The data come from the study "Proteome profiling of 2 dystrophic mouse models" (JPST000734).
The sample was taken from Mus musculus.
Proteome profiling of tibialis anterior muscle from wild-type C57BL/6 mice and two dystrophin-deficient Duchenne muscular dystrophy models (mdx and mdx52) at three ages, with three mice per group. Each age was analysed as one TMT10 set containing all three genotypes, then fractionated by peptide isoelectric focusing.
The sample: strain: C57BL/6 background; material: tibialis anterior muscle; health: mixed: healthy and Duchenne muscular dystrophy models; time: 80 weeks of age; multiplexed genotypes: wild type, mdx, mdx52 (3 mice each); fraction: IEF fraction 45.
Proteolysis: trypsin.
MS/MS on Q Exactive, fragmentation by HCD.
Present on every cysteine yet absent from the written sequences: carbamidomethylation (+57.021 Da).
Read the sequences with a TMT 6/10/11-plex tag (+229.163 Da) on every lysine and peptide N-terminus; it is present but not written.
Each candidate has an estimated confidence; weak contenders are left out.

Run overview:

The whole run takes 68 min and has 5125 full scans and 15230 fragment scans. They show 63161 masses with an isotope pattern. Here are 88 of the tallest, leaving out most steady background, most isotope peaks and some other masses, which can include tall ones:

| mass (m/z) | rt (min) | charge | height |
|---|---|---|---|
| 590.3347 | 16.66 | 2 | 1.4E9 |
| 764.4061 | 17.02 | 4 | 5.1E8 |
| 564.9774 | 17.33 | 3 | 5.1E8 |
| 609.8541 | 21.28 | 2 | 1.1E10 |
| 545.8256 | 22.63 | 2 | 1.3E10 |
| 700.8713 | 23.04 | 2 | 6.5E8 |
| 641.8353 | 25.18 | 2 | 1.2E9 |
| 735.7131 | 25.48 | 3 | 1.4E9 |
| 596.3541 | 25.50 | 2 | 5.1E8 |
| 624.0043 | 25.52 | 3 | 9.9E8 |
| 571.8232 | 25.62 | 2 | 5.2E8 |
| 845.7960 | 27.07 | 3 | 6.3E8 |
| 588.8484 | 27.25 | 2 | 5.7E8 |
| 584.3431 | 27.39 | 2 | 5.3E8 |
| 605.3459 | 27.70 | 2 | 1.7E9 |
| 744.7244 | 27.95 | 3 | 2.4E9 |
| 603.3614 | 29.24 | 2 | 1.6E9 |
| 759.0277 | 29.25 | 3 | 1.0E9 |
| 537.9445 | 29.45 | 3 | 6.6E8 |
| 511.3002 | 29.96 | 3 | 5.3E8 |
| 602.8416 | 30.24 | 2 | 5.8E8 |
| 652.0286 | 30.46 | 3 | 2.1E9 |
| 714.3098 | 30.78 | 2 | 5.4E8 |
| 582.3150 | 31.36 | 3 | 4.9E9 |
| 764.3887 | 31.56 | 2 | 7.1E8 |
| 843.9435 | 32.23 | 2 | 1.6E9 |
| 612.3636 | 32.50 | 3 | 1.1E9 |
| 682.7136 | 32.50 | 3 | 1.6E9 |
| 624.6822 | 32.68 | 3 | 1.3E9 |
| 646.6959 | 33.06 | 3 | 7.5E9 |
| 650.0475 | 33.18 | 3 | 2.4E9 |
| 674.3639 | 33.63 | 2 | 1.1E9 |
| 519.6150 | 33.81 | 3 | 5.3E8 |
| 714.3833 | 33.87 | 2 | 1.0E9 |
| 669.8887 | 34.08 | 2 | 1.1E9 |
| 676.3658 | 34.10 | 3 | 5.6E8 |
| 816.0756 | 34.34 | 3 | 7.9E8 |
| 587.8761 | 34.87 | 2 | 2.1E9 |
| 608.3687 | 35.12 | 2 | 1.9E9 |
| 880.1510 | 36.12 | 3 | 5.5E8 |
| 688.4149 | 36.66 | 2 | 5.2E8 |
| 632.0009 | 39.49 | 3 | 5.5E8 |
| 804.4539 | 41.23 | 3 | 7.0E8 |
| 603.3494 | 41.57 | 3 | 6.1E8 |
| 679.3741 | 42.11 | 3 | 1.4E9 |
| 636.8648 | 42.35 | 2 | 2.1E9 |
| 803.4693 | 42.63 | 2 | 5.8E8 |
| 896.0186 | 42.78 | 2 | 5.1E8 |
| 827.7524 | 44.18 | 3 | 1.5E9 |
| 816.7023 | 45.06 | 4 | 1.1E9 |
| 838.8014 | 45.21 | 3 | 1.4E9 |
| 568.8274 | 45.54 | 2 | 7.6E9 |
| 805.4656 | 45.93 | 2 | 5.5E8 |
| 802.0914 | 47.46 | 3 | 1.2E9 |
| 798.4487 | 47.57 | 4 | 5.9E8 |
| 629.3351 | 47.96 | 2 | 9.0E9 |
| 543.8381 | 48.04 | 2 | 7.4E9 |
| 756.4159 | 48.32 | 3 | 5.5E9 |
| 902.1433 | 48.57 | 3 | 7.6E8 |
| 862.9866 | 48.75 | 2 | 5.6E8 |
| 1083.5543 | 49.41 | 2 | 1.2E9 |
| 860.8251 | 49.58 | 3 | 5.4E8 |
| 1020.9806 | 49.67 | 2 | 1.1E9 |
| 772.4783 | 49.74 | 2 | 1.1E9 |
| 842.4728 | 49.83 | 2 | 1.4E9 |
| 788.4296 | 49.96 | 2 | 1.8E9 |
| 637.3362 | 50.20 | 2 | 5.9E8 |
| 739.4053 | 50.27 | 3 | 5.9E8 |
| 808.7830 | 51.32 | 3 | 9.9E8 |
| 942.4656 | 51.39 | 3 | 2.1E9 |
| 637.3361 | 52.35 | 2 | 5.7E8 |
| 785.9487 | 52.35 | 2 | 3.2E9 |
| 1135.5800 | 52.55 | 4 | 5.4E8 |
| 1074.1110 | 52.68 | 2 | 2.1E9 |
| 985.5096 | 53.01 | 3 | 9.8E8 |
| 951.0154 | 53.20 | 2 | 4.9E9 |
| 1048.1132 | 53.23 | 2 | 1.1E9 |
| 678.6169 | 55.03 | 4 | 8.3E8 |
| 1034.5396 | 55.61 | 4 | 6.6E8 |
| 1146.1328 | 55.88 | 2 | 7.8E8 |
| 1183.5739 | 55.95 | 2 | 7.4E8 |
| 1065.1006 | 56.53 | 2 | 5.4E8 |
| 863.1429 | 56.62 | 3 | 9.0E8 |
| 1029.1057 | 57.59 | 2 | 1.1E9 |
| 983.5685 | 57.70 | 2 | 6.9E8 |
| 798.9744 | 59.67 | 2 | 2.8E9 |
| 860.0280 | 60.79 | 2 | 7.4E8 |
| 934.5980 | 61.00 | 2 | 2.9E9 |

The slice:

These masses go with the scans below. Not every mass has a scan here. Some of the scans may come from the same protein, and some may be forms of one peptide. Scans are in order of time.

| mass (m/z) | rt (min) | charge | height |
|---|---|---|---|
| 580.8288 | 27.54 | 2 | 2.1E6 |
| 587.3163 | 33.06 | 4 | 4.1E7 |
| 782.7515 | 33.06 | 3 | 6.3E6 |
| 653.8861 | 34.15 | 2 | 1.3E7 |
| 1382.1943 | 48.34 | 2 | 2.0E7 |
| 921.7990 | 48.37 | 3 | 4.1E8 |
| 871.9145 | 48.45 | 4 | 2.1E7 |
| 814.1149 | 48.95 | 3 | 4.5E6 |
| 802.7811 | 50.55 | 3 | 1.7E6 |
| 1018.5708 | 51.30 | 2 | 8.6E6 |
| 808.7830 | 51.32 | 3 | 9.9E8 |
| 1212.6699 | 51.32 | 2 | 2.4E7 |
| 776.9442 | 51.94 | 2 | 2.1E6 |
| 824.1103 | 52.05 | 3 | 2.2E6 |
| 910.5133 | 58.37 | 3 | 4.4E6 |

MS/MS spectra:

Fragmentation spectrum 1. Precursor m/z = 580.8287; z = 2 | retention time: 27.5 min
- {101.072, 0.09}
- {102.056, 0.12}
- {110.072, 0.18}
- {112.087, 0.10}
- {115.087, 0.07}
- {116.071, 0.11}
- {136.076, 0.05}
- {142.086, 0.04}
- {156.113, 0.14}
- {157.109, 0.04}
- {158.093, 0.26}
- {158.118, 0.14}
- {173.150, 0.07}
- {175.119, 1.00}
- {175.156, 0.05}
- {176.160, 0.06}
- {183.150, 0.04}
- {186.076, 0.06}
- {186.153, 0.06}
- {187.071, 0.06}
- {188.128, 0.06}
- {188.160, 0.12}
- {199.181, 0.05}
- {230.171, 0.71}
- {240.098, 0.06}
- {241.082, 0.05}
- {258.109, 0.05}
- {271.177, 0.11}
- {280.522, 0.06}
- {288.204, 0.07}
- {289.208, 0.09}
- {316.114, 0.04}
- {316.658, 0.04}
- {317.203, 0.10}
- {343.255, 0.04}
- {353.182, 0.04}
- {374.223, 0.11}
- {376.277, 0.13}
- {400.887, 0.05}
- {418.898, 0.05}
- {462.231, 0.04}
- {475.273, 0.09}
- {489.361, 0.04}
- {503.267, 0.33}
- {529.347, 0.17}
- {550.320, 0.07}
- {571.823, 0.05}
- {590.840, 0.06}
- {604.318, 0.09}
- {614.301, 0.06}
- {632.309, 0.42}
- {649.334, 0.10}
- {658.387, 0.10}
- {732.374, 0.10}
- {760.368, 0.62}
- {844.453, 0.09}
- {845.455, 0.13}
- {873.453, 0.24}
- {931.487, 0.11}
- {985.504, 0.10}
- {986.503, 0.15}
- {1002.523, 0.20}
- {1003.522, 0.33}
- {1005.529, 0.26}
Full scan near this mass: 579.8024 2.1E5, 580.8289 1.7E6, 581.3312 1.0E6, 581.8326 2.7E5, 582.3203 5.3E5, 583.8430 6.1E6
Identified fragments:
101.072 immonium Q
102.056 immonium E
112.087 immonium R-NH3
157.109 y1-H2O
158.093 y1-NH3
175.119 y1
187.071 int GE
230.171 intact tag
240.098 int EQ-H2O
258.109 int EQ
271.177 y2-NH3
288.204 y2
289.208 a1
316.114 int GEE
317.203 b1
374.223 b2
475.273 a3
503.267 b3
529.347 y4
571.823 parent-H2O^2
604.318 a4
614.301 b4-H2O
632.309 b4
658.387 y5
732.374 a5
760.368 b5
844.453 y7
845.455 a6
873.453 b6
Potential peptides:
1) SGEEQLLR	near certain, 99%

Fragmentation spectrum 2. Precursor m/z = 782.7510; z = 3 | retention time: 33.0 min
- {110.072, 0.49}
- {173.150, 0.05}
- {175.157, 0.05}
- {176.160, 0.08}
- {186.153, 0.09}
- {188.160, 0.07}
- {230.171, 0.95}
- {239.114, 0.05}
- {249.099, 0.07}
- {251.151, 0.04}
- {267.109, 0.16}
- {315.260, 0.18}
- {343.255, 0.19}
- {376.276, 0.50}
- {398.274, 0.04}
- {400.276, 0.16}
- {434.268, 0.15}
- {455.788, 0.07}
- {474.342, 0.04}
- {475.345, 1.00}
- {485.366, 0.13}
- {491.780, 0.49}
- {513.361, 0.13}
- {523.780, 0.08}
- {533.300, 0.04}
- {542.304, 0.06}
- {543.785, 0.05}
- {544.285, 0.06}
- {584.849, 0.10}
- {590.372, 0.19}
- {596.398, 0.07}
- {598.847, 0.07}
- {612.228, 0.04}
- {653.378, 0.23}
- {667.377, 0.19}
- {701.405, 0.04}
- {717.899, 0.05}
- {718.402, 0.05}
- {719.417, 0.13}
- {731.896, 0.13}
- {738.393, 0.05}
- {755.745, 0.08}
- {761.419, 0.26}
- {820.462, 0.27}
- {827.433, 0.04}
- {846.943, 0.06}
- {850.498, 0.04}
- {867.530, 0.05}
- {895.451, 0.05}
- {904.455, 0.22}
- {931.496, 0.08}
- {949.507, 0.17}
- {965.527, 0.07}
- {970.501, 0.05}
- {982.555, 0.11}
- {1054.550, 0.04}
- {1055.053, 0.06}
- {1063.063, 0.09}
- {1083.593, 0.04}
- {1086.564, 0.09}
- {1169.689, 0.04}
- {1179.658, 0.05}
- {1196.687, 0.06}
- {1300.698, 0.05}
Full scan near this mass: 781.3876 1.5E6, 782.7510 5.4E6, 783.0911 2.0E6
Identified fragments:
110.072 immonium H
230.171 intact tag
239.114 int HE-CO
249.099 int HE-H2O
251.151 int LH
267.109 int HE
315.260 a1
343.255 b1
376.276 y1
400.276 b2
475.345 y2
485.366 a3
513.361 b3
523.780 b7^2
543.785 y7^2
544.285 y7^2 13C
590.372 y3
596.398 b4-CH4SO
701.405 y4-H2O
719.417 y4
761.419 parent-CH4SO^3
820.462 y5
867.530 b6-CH4SO
931.496 y6-H2O
949.507 y6
982.555 b7-CH4SO
1086.564 y7
1196.687 b9-CH4SO
1300.698 y9
Potential peptides:
1) LGLM[Oxidation]RDDTLHETEDVK	near certain, 99%

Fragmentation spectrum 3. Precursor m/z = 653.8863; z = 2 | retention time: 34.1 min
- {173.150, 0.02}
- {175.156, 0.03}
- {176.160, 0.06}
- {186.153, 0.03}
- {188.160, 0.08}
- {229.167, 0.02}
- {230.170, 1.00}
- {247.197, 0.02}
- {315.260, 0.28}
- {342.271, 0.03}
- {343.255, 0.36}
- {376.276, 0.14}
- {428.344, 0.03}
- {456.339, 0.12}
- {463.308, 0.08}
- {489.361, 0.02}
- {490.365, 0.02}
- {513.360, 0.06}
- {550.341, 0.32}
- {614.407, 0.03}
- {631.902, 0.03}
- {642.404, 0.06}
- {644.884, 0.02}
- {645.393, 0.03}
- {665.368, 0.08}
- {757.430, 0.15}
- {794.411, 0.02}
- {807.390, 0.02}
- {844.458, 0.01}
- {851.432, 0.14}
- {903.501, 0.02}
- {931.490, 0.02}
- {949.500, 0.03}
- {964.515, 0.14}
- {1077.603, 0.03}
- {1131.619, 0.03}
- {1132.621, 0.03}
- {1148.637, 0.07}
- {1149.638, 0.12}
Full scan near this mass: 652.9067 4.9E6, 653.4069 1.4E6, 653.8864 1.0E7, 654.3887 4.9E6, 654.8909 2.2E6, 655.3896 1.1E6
Identified fragments:
230.170 intact tag
315.260 a1
343.255 b1
376.276 y1
428.344 a2
456.339 b2
463.308 y2
513.360 b3
550.341 y3
614.407 a4
642.404 b4
644.884 parent-H2O^2
665.368 y4
757.430 b5
794.411 y5
844.458 b6
851.432 y6
903.501 a7
931.490 b7
964.515 y7
Potential peptides:
1) ILGEDSSK	near certain, 99%

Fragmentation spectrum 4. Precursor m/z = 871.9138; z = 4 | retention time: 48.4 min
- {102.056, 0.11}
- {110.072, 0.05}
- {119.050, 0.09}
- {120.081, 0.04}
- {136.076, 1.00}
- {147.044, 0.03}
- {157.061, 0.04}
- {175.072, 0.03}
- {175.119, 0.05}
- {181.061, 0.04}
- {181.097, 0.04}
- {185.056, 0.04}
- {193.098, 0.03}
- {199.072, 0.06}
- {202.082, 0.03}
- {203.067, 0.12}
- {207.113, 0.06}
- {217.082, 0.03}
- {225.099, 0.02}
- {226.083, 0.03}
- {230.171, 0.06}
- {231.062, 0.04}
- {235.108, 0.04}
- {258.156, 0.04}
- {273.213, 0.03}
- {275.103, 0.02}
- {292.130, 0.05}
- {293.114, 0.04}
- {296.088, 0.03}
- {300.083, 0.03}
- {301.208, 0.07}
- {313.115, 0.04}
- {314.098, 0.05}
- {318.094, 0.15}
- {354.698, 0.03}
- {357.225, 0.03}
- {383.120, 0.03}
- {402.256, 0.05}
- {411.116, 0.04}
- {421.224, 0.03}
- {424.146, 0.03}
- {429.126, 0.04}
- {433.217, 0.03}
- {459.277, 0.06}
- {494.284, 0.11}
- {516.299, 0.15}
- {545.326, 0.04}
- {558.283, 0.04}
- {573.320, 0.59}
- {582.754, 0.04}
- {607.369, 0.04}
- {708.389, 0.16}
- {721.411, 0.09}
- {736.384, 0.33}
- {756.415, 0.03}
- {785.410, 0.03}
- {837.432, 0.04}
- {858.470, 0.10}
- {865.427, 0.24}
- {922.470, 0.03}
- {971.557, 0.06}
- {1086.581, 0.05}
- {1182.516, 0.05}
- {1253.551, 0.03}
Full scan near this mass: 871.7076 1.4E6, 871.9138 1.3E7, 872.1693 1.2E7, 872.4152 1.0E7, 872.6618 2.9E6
Identified fragments:
102.056 immonium E
110.072 immonium H
120.081 immonium F
136.076 immonium Y
175.072 int SD-CO
175.119 y1
185.056 int SD-H2O
199.072 int ES-H2O
202.082 int NS
203.067 int SD
207.113 int AY-CO
217.082 int ES
230.171 intact tag
231.062 int DD
235.108 int AY
258.156 y2-CH4SO
273.213 a1
275.103 int YE-H2O
292.130 int YQ
293.114 int YE
300.083 int SDD-H2O
301.208 b1
318.094 int SDD
357.225 y3-CH4SO
402.256 b2
421.224 y3
459.277 b3
494.284 y4-CH4SO
516.299 b4
545.326 a5
558.283 y4
573.320 b5
607.369 y5-CH4SO
708.389 a6
721.411 y6-CH4SO
736.384 b6
785.410 y6
837.432 a7
858.470 y7-CH4SO
865.427 b7
922.470 y7
971.557 y8-CH4SO
1086.581 y9-CH4SO
1182.516 b10
1253.551 b11
Potential peptides:
1) ATGGGYESDDAYQNSELSFLDIHNIHVM[Oxidation]R	near certain, 99%

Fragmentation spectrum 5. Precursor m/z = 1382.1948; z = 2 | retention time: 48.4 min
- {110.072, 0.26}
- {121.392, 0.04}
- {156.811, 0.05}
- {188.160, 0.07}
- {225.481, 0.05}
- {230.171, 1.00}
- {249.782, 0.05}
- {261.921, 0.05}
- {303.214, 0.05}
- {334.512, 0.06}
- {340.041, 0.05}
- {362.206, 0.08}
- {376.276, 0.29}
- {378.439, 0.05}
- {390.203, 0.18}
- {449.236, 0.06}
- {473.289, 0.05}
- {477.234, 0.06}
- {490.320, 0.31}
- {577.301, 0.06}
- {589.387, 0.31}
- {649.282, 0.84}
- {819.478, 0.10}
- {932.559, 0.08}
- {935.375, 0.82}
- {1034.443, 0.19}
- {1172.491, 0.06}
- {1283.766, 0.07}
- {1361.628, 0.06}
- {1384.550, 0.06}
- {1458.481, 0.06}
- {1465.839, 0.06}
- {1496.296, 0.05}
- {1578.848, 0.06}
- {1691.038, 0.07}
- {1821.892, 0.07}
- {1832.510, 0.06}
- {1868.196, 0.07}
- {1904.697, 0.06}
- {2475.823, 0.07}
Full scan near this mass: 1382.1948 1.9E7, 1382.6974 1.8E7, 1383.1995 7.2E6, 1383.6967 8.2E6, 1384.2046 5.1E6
Identified fragments:
110.072 immonium H
230.171 intact tag
362.206 a1
376.276 y1
390.203 b1
449.236 a2
473.289 y2-NH3
477.234 b2
490.320 y2
589.387 y3
649.282 b4
819.478 y5
932.559 y6
935.375 b8
1034.443 b9
Potential peptides:
1) CSGN[Deamidated]GGGDVHQGFQSLLTEVNK	very likely, 90%

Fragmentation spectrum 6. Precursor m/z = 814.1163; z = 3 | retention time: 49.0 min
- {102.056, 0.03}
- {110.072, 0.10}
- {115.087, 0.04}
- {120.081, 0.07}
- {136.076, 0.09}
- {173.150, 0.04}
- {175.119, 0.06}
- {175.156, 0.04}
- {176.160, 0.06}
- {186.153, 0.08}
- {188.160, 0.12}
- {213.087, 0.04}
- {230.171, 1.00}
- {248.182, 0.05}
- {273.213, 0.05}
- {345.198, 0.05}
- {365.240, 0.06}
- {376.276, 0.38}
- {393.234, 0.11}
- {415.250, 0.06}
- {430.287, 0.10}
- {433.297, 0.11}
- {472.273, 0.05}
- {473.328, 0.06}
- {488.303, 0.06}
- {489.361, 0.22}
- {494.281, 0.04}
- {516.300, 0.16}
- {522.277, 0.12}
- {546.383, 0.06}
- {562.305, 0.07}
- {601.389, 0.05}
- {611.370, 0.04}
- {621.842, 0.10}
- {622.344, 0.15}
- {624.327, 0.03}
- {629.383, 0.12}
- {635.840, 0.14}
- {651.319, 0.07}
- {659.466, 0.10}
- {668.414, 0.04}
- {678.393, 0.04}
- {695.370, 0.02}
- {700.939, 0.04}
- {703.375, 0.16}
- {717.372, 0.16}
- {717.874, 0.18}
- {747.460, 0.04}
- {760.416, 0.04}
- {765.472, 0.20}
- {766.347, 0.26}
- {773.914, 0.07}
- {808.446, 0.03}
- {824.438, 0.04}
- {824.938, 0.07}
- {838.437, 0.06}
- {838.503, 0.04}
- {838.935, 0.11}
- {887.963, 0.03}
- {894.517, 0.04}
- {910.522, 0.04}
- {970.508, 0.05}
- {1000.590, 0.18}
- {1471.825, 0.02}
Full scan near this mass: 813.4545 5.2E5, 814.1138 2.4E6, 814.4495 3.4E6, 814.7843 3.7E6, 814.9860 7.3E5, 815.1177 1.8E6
Identified fragments:
102.056 immonium E
120.081 immonium F
136.076 immonium Y
230.171 intact tag
365.240 a1
376.276 y1
393.234 b1
489.361 y2
494.281 a2
522.277 b2
562.305 b5^2
635.840 b6^2
651.319 b3
717.372 b7^2
717.874 b7^2 13C
747.460 y4-H2O
765.472 y4
766.347 b4
773.914 b8^2
808.446 parent-NH3^3
838.437 b9^2
838.935 b9^2 13C
894.517 y5
Potential peptides:
1) YEEDKFYLEP[Oxidation]YLK	toss-up, 60%

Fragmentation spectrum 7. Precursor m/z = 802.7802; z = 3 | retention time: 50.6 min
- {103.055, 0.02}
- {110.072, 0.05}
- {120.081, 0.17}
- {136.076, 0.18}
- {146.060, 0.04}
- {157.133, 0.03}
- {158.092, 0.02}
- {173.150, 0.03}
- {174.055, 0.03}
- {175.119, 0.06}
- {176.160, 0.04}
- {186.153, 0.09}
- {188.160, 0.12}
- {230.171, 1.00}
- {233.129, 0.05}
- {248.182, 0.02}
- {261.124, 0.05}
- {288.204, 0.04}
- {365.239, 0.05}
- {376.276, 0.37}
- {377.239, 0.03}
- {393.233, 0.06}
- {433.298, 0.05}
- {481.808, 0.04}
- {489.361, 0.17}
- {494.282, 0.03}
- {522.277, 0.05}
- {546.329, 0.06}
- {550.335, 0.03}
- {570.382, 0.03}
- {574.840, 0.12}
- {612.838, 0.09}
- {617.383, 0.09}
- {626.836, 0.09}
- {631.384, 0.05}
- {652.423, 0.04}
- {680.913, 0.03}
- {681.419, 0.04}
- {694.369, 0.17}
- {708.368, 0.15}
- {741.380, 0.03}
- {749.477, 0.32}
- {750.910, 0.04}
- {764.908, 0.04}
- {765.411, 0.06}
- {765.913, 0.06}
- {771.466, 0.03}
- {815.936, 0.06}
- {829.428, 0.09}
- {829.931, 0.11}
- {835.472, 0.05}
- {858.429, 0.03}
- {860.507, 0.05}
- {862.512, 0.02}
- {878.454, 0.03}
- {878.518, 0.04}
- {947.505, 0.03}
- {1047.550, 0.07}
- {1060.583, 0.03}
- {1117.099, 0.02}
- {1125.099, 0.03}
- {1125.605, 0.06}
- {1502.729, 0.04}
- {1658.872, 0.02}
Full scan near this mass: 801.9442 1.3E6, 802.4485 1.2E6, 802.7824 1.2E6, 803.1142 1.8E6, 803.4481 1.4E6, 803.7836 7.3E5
Identified fragments:
120.081 immonium F
136.076 immonium Y
230.171 intact tag
365.239 a1
376.276 y1
393.233 b1
489.361 y2
494.282 a2
522.277 b2
626.836 b6^2
652.423 y3
708.368 b7^2
749.477 y4
764.908 b8^2
765.411 int D[Dehydrated]KFY
829.428 b9^2
829.931 b9^2 13C
860.507 y5-H2O
878.518 y5
Potential peptides:
1) YEED[Dehydrated]KFYLEPYLK	likely, 75%
2) YEE[Dehydrated]DKFYLEPYLK	long shot, 10%
Positional isomers that this scan does not fully resolve.

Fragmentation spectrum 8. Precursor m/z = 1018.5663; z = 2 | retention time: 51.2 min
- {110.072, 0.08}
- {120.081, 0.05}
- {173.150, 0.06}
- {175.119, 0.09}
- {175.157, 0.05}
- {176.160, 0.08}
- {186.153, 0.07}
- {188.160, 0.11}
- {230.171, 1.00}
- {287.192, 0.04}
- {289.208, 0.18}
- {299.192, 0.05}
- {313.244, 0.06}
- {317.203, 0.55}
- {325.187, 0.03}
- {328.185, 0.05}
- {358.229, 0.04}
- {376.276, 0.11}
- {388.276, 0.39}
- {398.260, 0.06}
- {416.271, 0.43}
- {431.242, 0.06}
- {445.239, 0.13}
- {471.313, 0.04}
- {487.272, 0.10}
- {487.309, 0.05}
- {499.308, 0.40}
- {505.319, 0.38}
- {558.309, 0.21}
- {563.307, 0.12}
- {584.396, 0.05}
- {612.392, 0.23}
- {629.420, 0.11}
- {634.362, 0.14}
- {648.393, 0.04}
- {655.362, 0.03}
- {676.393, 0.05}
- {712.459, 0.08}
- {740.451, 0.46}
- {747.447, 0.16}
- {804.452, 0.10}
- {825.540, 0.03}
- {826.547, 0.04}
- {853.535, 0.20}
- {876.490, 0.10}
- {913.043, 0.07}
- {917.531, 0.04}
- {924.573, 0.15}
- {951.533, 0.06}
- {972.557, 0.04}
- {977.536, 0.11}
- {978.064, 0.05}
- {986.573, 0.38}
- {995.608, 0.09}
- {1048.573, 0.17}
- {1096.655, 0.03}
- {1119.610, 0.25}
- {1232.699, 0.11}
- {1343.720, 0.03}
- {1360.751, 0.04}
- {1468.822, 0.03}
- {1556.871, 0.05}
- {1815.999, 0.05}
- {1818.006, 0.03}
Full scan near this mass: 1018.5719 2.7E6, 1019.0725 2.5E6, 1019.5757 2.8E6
Identified fragments:
230.171 intact tag
289.208 a1
317.203 b1
388.276 a2
398.260 b2-H2O
416.271 b2
487.309 y2-H2O
499.308 b3-CH4SO
505.319 y2
563.307 b3
612.392 b4-CH4SO
634.362 y3
648.393 a4
676.393 b4
740.451 b5-CH4SO
747.447 y4
804.452 b5
853.535 b6-CH4SO
876.490 y5
917.531 b6
924.573 b7-CH4SO
977.536 y6
986.573 parent-CH4SO^2
995.608 b8-CH4SO
1048.573 y7
1096.655 b9-CH4SO
1119.610 y8
1232.699 y9
1343.720 y10-NH3
1360.751 y10
1556.871 y12-CH4SO
Potential peptides:
1) SVM[Oxidation]LQIAATELEKE	very likely, 90%

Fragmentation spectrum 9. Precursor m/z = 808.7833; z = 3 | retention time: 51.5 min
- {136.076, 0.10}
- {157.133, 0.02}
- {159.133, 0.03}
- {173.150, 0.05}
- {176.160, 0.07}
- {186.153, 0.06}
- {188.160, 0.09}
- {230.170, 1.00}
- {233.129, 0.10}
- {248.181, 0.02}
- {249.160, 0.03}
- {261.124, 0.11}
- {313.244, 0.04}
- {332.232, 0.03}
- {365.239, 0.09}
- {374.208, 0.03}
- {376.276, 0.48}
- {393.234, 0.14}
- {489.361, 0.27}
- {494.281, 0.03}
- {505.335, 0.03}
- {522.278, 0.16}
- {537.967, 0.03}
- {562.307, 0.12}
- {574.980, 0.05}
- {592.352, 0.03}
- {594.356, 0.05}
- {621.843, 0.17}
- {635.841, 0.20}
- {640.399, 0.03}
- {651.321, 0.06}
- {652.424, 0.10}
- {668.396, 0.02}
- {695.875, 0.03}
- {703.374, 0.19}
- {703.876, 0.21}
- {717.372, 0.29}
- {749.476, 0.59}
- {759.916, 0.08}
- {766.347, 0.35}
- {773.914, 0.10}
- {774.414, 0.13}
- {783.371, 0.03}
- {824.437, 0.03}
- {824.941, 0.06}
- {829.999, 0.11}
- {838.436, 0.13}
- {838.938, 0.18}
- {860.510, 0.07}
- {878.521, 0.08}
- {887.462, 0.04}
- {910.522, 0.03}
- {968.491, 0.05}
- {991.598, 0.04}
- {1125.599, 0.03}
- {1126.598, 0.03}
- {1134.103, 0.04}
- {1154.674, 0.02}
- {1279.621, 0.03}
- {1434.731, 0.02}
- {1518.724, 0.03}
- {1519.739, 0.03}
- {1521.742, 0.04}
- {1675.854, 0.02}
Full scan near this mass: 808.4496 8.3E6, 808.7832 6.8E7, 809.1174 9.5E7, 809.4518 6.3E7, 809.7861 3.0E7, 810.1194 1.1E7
Identified fragments:
136.076 immonium Y
230.170 intact tag
233.129 int PY-CO
261.124 int PY
365.239 a1
374.208 int PYL
376.276 y1
393.234 b1
489.361 y2
494.281 a2
505.335 int KF
522.278 b2
562.307 b5^2
635.841 b6^2
651.321 b3
652.424 y3
668.396 int KFY
717.372 b7^2
749.476 y4
766.347 b4
773.914 b8^2
774.414 b8^2 13C
829.999 y9^2
838.436 b9^2
838.938 b9^2 13C
860.510 y5-H2O
878.521 y5
968.491 b11^2
991.598 y6
1154.674 y7
1675.854 b9
Potential peptides:
1) YEEDKFYLEPYLK	near certain, 99%

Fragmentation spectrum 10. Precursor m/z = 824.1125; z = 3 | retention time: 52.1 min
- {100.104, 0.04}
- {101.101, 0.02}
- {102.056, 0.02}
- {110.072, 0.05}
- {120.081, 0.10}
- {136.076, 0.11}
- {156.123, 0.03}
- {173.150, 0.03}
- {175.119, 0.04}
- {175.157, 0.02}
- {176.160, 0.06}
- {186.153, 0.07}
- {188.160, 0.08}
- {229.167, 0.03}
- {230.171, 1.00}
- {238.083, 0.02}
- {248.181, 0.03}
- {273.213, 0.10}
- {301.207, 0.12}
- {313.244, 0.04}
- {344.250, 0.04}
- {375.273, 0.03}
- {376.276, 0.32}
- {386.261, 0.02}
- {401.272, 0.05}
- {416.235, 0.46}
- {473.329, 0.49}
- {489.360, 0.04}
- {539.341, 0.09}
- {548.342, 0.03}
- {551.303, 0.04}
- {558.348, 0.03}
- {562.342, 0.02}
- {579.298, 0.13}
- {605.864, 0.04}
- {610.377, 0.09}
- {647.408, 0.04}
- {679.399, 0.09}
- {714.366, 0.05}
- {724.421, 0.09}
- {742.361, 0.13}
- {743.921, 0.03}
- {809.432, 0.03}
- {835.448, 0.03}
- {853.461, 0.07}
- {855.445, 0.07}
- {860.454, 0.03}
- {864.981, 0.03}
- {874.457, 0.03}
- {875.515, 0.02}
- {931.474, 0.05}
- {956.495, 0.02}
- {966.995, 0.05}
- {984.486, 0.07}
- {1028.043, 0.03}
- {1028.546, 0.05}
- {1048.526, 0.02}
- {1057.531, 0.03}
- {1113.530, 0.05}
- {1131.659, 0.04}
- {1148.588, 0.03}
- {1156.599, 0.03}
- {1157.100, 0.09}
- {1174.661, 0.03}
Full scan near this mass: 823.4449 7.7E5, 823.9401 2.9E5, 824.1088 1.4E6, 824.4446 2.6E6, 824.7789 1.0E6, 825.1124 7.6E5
Identified fragments:
102.056 immonium E
120.081 immonium F
136.076 immonium Y
230.171 intact tag
273.213 a1
301.207 b1
376.276 y1
416.235 b2
539.341 y2
551.303 a3
579.298 b3
605.864 y6^2
610.377 y3
679.399 y7^2
714.366 a4
724.421 y4
742.361 b4
743.921 y8^2
809.432 b9^2
835.448 y5-H2O
853.461 y5
855.445 b5
864.981 y10^2
956.495 a6
984.486 b6
1028.043 y12^2
1028.546 y12^2 13C
1113.530 b7
Potential peptides:
1) ADYYLEEFKENAYK	near certain, 99%

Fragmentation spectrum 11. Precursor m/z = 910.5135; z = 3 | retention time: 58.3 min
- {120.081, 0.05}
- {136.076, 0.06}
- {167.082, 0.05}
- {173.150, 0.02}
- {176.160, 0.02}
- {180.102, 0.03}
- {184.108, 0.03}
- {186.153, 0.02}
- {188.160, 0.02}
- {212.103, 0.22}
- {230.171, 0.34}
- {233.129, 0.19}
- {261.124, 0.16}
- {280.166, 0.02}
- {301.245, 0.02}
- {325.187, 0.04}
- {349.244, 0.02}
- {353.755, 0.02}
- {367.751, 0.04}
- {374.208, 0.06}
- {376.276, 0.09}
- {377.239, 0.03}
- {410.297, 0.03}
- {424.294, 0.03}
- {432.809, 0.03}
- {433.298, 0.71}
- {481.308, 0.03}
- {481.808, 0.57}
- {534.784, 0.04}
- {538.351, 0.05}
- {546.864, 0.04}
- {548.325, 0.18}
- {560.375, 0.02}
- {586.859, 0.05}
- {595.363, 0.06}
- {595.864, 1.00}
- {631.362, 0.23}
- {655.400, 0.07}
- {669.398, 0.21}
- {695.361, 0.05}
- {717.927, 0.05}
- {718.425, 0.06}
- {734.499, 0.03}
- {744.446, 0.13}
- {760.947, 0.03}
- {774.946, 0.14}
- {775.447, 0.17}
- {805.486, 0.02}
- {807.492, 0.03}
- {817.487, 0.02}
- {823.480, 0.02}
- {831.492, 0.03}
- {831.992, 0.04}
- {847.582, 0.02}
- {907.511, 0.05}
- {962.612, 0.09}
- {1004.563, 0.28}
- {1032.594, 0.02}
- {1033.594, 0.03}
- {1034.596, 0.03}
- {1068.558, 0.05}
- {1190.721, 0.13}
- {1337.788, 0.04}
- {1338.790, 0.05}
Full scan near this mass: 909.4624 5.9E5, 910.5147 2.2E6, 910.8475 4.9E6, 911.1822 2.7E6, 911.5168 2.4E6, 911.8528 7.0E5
Identified fragments:
120.081 immonium F
136.076 immonium Y
184.108 int PN-CO
212.103 int PN
230.171 intact tag
233.129 int PY-CO
261.124 int PY
325.187 int PNL
349.244 a1
367.751 b2^2
374.208 int LPY
376.276 y1
377.239 b1
424.294 b3^2
433.298 y2
481.808 b4^2
534.784 y7^2
538.351 b5^2
548.325 y3
586.859 b6-H2O^2
595.864 b6^2
631.362 y4-CH4SO
669.398 b7^2
695.361 y4
717.927 b8^2
718.425 b8^2 13C
734.499 b2
744.446 y5-CH4SO
774.946 b9^2
775.447 b9^2 13C
831.492 b10^2
831.992 b10^2 13C
847.582 b3
907.511 y6-CH4SO
962.612 b4
1004.563 y7-CH4SO
1068.558 y7
1190.721 b6
1337.788 b7
1338.790 b7 13C
Potential peptides:
1) FKLDLDFPNLPYLM[Oxidation]DGK	near certain, 99%

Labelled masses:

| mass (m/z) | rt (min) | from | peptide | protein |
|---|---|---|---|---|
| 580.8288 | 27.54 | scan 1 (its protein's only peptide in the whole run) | SGEEQLLR | Hycc1 (rests on one peptide) |
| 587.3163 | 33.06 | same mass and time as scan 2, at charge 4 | LGLM[Oxidation]RDDTLHETEDVK | Uqcrb |
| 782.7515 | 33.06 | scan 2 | LGLM[Oxidation]RDDTLHETEDVK | Uqcrb |
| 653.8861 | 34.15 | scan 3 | ILGEDSSK | Serpinb6 |
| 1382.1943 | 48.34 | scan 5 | CSGN[Deamidated]GGGDVHQGFQSLLTEVNK | Serpinb6 |
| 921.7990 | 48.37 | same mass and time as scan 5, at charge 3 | CSGN[Deamidated]GGGDVHQGFQSLLTEVNK | Serpinb6 |
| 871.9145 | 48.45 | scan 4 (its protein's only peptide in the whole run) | ATGGGYESDDAYQNSELSFLDIHNIHVM[Oxidation]R | Mtm1 (rests on one peptide) |
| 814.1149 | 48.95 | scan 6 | YEEDKFYLEP[Oxidation]YLK (uncertain) | Uqcrb, if the peptide is right |
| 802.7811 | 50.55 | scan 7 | YEED[Dehydrated]KFYLEPYLK (site uncertain) | Uqcrb |
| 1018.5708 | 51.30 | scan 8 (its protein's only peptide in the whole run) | SVM[Oxidation]LQIAATELEKE | Tnni2 (rests on one peptide) |
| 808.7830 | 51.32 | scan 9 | YEEDKFYLEPYLK | Uqcrb |
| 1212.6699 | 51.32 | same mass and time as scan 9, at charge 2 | YEEDKFYLEPYLK | Uqcrb |
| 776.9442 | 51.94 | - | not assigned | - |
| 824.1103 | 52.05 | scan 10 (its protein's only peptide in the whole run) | ADYYLEEFKENAYK | Pcmtd2 (rests on one peptide) |
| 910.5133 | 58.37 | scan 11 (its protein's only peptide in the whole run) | FKLDLDFPNLPYLM[Oxidation]DGK | Gstm5 (rests on one peptide) |

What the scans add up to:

- Scans 2, 7 and 9: 2 peptides of Cytochrome b-c1 complex subunit 7 (Uqcrb, Q9D855). These scans cover residues 30-45 and 84-96 of its 111 residues. Scan 6 may belong here too.
- Scans 3 and 5: 2 peptides of Serpin B6 (Serpinb6, Q60854). These scans cover residues 18-25 and 62-83 of its 378 residues.